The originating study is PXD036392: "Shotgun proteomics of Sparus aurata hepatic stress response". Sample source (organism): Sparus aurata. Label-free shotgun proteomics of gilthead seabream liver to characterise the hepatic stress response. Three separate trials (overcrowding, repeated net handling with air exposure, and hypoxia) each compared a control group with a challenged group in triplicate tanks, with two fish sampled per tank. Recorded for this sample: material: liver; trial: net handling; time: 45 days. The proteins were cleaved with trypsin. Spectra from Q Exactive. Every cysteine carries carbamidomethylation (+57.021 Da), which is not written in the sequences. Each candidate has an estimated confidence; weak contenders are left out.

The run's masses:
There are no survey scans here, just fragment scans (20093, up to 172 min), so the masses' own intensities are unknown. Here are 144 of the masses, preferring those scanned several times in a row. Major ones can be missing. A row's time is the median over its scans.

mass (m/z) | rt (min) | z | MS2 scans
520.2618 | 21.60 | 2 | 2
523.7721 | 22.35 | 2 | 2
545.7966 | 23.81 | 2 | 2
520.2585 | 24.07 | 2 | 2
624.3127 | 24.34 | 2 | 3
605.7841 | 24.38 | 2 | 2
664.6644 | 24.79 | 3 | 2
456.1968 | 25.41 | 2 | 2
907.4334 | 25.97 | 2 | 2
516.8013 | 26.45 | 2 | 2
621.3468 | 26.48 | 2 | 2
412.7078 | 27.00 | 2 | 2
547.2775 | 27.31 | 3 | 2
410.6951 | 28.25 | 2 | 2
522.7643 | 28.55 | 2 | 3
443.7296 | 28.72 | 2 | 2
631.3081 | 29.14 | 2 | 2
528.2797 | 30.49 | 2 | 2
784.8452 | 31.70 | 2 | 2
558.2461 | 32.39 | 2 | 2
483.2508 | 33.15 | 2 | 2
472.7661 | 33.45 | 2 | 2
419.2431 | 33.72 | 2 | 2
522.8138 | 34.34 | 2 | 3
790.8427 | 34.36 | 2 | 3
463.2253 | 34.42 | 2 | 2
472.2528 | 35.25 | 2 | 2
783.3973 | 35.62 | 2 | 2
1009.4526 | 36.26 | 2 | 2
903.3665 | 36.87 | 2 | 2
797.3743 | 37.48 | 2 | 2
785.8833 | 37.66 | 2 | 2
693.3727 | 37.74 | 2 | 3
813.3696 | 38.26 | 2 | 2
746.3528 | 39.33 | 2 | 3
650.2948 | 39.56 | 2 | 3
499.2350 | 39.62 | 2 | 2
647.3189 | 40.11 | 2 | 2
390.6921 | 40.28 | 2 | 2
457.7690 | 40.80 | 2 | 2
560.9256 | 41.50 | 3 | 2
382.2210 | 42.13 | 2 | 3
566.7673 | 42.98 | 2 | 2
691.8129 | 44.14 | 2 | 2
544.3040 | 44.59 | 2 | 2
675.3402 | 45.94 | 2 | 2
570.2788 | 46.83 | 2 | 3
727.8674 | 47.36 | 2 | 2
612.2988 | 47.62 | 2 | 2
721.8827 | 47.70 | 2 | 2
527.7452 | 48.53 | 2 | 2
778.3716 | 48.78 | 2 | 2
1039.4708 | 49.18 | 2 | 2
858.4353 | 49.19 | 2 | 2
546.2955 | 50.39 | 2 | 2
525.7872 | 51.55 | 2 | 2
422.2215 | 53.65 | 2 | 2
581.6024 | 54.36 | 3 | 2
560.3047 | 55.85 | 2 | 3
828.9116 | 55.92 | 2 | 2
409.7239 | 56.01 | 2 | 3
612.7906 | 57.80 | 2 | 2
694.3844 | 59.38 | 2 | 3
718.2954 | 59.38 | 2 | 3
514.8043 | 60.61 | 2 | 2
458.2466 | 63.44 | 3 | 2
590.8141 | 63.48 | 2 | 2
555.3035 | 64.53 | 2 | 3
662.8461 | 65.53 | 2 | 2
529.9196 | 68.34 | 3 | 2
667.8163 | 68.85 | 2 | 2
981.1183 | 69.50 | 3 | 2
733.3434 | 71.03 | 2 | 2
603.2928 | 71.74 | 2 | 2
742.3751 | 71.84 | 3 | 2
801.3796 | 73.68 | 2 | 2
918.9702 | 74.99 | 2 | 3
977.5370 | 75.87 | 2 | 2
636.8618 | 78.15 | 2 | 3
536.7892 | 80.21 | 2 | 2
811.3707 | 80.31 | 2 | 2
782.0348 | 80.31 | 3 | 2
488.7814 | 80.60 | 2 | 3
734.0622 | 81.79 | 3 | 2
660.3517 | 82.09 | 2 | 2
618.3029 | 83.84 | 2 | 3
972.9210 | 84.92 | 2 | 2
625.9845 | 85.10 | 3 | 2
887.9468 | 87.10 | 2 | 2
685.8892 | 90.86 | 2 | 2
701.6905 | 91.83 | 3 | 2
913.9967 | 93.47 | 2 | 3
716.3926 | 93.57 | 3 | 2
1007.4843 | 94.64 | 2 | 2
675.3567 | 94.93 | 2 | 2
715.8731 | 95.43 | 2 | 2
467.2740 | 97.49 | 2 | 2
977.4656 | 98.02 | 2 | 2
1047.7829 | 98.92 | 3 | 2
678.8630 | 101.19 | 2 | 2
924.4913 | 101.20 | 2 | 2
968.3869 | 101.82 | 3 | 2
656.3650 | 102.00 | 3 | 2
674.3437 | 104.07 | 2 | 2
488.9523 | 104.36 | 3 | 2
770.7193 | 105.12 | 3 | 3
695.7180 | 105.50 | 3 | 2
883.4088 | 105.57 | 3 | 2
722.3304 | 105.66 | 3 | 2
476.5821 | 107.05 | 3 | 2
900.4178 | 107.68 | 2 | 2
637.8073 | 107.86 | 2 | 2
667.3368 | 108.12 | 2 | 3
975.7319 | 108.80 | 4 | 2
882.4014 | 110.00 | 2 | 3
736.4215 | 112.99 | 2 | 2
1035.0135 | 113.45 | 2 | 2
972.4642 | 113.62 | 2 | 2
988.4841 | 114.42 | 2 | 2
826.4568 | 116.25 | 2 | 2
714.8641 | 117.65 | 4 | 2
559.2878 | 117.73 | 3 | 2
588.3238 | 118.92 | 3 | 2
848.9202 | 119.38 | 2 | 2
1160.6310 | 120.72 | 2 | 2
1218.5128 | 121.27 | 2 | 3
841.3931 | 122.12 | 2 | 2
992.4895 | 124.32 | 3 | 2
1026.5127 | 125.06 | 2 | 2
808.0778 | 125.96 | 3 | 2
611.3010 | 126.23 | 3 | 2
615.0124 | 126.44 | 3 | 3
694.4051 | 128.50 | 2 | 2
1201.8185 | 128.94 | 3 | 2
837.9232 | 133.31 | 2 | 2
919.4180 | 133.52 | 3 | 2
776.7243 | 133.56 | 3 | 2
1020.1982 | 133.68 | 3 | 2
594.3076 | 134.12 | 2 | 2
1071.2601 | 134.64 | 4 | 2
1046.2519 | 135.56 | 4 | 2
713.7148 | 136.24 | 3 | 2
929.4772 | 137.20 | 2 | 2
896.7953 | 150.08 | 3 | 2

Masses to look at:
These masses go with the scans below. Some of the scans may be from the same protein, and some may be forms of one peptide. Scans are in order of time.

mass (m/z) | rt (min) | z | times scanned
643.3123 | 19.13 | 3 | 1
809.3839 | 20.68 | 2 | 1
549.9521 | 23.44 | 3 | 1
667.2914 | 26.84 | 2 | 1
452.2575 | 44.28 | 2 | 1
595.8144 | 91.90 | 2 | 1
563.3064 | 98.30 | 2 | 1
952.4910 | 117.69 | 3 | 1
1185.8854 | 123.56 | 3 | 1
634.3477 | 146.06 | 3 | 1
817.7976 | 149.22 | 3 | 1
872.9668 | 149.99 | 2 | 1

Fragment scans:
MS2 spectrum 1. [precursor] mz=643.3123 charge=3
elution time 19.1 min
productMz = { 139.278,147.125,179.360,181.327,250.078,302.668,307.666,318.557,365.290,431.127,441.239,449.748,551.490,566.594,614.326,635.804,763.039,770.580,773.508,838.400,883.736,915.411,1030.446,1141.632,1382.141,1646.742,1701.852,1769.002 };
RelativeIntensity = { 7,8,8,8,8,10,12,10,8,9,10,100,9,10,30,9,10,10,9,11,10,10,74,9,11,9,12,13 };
Fragment ions: {"614.326": "y6+", "307.666": "y6++", "449.748": "y8++", "915.411": "b8+", "1030.446": "b9+", "441.239": "y8-NH3++"}
Call: DQTTRPSEDQRPPASSR (possible)

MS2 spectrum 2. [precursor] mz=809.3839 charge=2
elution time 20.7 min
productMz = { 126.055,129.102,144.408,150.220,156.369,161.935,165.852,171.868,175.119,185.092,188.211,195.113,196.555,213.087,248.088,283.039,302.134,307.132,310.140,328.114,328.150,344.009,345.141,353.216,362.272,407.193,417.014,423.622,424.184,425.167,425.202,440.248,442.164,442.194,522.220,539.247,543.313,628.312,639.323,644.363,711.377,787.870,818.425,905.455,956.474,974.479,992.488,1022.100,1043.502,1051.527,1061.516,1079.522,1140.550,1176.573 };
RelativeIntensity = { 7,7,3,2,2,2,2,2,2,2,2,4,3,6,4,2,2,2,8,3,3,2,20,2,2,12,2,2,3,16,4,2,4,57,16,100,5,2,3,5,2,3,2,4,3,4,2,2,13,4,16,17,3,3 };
Fragment ions: {"248.088": "y2+", "345.141": "y3+", "442.194": "y4+", "539.247": "y5+", "543.313": "b5+", "644.363": "b6+", "818.425": "b8+", "905.455": "b9+", "992.488": "b10+", "1079.522": "b11+", "1176.573": "b12+", "328.114": "y3-NH3+", "424.184": "y4-H2O+", "425.167": "y4-NH3+", "522.220": "y5-NH3+", "353.216": "b3-H2O+", "974.479": "b10-H2O+", "1061.516": "b11-H2O+", "628.312": "b13-H2O++", "1051.527": "a11+", "185.092": "internal SP", "195.113": "internal PP", "213.087": "internal PD", "302.134": "internal ETA", "310.140": "internal PPD", "407.193": "internal PPPD"}
Call: KLETATSSSSSPPPDN (confident)

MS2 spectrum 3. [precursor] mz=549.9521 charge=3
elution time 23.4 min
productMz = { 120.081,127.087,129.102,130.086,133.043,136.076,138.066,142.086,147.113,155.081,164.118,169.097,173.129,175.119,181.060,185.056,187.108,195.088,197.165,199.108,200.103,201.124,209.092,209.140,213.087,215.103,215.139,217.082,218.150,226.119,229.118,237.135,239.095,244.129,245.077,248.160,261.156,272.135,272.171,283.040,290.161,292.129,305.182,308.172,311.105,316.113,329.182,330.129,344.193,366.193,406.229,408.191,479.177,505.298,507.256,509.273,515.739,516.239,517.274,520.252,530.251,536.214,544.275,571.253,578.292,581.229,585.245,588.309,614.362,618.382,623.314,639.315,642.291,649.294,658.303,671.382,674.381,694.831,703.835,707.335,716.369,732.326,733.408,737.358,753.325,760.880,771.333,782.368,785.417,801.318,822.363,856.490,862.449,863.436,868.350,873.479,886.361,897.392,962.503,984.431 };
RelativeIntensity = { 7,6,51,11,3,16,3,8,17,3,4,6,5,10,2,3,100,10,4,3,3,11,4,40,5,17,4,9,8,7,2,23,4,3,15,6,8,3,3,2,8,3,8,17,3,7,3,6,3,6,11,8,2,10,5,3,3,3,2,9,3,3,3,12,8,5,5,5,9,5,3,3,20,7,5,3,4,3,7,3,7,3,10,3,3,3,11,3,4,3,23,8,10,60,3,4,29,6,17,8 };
Fragment ions: {"147.113": "y1+", "248.160": "y2+", "305.182": "y3+", "406.229": "y4+", "505.298": "y5+", "618.382": "y6+", "733.408": "y7+", "862.449": "y8+", "639.315": "y12++", "703.835": "y13++", "507.256": "y14+++", "658.303": "b6+", "515.739": "b9++", "129.102": "y1-H2O+", "130.086": "y1-NH3+", "694.831": "y13-H2O++", "544.275": "precursor-NH3+++", "516.239": "b9++ isotope"}
Call: KLEDGDKEDIVTGTK (probable)
Likely interfering peptide: DVDEAYM[Oxidation]NK/2 at m/z 550.73, with b2+ 215.103, y2+ 261.156, b3+ 330.129, y3+ 408.191, y4+ 571.253, y5+ 642.291, y6+ 771.333, y7+ 886.361

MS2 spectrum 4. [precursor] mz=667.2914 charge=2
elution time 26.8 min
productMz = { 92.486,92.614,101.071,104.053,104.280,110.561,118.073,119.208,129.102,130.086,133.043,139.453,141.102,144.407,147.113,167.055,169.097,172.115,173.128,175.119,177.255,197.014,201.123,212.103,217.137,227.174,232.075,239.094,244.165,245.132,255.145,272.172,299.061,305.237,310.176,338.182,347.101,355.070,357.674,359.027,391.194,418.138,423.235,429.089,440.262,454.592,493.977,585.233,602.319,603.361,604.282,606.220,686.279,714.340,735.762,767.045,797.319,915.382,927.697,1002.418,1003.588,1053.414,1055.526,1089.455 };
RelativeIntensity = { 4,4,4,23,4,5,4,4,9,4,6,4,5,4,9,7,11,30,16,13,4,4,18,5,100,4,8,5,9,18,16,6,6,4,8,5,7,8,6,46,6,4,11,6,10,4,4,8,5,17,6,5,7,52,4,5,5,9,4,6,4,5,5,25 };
Fragment ions: {"147.113": "y1+", "310.176": "y2+", "585.233": "y4+", "686.279": "y5+", "915.382": "y7+", "1002.418": "y8+", "1089.455": "y9+", "245.132": "b2+", "129.102": "y1-H2O+", "130.086": "y1-NH3+", "797.319": "y6-NH3+", "217.137": "a2+", "101.071": "Q immonium", "104.053": "M immonium", "133.043": "C(cam) immonium"}
Call: MISSTQTCDYK (confident)

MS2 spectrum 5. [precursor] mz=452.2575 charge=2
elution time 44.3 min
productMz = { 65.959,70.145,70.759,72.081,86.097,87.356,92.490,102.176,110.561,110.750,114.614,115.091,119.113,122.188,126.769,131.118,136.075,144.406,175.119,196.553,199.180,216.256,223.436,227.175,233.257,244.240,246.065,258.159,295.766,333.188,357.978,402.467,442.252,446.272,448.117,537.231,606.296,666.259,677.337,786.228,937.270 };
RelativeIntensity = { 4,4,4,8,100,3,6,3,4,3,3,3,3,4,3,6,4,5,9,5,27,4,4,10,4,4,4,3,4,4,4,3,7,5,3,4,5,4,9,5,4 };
Fragment ions: {"175.119": "y1+", "333.188": "y3+", "446.272": "y4+", "606.296": "y5+", "677.337": "y6+", "227.175": "b2+", "199.180": "a2+", "86.097": "L/I immonium"}
Call: LLACIASR (likely)

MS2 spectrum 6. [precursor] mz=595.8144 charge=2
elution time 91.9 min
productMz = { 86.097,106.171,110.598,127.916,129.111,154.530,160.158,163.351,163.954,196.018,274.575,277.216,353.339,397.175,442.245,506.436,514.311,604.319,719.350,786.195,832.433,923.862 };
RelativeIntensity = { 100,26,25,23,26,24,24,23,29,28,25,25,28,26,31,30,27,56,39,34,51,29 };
Fragment ions: {"604.319": "y5+", "719.350": "y6+", "832.433": "y7+", "86.097": "L/I immonium"}
Call: SGTLLDAVVCR (probable)

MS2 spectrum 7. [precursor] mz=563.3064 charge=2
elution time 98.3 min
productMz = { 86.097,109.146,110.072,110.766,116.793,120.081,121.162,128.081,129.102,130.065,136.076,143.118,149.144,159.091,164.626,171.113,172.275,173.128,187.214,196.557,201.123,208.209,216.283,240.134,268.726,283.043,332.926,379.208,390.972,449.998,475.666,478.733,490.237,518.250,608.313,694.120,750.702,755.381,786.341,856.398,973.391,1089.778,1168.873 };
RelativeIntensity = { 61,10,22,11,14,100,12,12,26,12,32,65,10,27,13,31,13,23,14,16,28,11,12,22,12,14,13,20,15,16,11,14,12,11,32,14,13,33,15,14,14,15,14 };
Fragment ions: {"379.208": "y3+", "608.313": "y5+", "755.381": "y6+", "171.113": "b2+", "490.237": "y4-NH3+", "240.134": "b3-H2O+", "143.118": "a2+", "173.128": "internal SL-CO", "201.123": "internal SL", "86.097": "L/I immonium", "120.081": "F immonium"}
Call: AVSLFTQFGR (probable)

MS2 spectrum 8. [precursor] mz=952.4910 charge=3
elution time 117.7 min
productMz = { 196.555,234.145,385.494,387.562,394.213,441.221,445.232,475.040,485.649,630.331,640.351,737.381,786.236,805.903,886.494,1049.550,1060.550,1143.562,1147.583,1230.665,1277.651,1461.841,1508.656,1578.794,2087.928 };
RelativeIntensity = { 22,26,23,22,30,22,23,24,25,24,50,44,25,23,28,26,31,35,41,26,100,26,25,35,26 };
Fragment ions: {"234.145": "y2+", "737.381": "y7+", "1049.550": "y10+", "1277.651": "y12+", "640.351": "b7+", "394.213": "b8++", "886.494": "b9+", "1060.550": "b11+", "1230.665": "b13+", "1578.794": "b16+", "630.331": "y12-H2O++"}
Call: RGGGNVVFVSSVAGYQPMQALGPYSVSK (probable)

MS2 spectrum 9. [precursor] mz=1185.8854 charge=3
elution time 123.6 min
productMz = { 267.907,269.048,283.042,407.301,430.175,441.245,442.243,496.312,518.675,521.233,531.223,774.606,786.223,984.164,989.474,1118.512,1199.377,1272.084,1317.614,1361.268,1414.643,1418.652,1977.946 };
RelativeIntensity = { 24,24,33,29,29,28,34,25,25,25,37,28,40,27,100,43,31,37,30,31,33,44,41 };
Fragment ions: {"1118.512": "y9+", "1317.614": "y12+", "1418.652": "y13+", "1977.946": "y18+", "989.474": "y18++", "430.175": "internal APTC", "531.223": "internal PTCAT"}
Call: EVAPTCATSVSAFQEPPVHETGAAPLMDWDDVK (possible)

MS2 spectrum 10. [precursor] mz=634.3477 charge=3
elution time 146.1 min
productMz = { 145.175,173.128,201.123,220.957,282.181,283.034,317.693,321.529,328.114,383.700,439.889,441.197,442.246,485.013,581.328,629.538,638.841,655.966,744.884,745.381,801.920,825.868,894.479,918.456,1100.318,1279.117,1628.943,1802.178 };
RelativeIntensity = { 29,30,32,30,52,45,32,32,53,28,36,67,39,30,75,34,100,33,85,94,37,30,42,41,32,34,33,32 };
Fragment ions: {"317.693": "y5++", "581.328": "y9++", "638.841": "y10++", "744.884": "y12++", "894.479": "y15++", "201.123": "b2+", "918.456": "y7-NH3+", "282.181": "b3-H2O+", "173.128": "a2+", "328.114": "internal PDD", "441.197": "internal LPDD", "745.381": "y12++ isotope"}
Call: LSVLPDDLIWDVFGRR (probable)

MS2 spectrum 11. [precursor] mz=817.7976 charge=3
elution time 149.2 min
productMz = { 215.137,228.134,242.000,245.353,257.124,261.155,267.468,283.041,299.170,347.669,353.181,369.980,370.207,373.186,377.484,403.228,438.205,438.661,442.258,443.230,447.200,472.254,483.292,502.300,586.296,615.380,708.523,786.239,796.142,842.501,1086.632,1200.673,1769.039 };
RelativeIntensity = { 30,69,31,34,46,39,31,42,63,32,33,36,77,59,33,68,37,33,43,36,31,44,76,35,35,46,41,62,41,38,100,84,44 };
Fragment ions: {"261.155": "y2+", "403.228": "y4+", "502.300": "y5+", "615.380": "y6+", "842.501": "y8+", "1086.632": "y10+", "1200.673": "y11+", "228.134": "b2+", "299.170": "b3+", "370.207": "b4+", "483.292": "b5+", "353.181": "b4-NH3+", "257.124": "internal NAA", "373.186": "internal PFQ", "443.230": "internal PTML", "472.254": "internal PFQV"}
Call: INAALINPTMLVNPFQVLVAANK (confident)

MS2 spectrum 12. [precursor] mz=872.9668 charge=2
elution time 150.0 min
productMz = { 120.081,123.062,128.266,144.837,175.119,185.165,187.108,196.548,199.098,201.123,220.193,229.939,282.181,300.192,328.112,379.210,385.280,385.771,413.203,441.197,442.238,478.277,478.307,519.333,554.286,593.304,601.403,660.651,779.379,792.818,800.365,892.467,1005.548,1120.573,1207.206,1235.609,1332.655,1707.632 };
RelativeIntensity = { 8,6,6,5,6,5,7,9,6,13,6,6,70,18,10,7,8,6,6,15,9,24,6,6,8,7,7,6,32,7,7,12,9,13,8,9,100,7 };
Fragment ions: {"175.119": "y1+", "379.210": "y3+", "478.277": "y4+", "593.304": "y5+", "779.379": "y6+", "892.467": "y7+", "1005.548": "y8+", "1120.573": "y9+", "1235.609": "y10+", "1332.655": "y11+", "201.123": "b2+", "300.192": "b3+", "282.181": "b3-H2O+", "187.108": "internal SV", "328.112": "internal PDD", "441.197": "internal LPDD", "120.081": "F immonium"}
Call: LSVLPDDLIWDVFGR (confident)

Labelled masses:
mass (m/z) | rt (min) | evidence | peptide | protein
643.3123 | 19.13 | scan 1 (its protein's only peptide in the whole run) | DQTTRPSEDQRPPASSR (uncertain) | sde2, if the peptide is right (rests on one peptide)
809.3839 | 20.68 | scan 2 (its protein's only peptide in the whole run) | KLETATSSSSSPPPDN | SYVN1 (rests on one peptide)
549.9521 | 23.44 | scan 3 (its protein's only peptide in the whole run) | KLEDGDKEDIVTGTK | PSME3 (rests on one peptide)
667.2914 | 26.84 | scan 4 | MISSTQTCDYK | pum2
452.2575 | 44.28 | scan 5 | LLACIASR (uncertain) | -
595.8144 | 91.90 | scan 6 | SGTLLDAVVCR | tprkb
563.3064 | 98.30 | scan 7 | AVSLFTQFGR | Transferrin receptor protein 1 (A0A671UQF5)
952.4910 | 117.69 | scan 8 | RGGGNVVFVSSVAGYQPMQALGPYSVSK | dhrs4
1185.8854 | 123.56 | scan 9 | EVAPTCATSVSAFQEPPVHETGAAPLMDWDDVK (uncertain) | Transferrin receptor protein 1 (A0A671UQF5), if the peptide is right
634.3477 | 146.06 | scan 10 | LSVLPDDLIWDVFGRR | LIPA
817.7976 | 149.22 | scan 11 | INAALINPTMLVNPFQVLVAANK | tprkb
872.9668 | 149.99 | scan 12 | LSVLPDDLIWDVFGR | LIPA

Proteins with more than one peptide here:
- Scans 6 and 11: 2 peptides of EKC/KEOPS complex subunit TPRKB (tprkb, A0A671YSS6). These scans cover residues 98-120 and 218-228 of its 235 residues.
- Scans 10 and 12: 2 peptides of Lipase (LIPA, A0A671XFV7). These scans cover residues 239-254 of its 421 residues.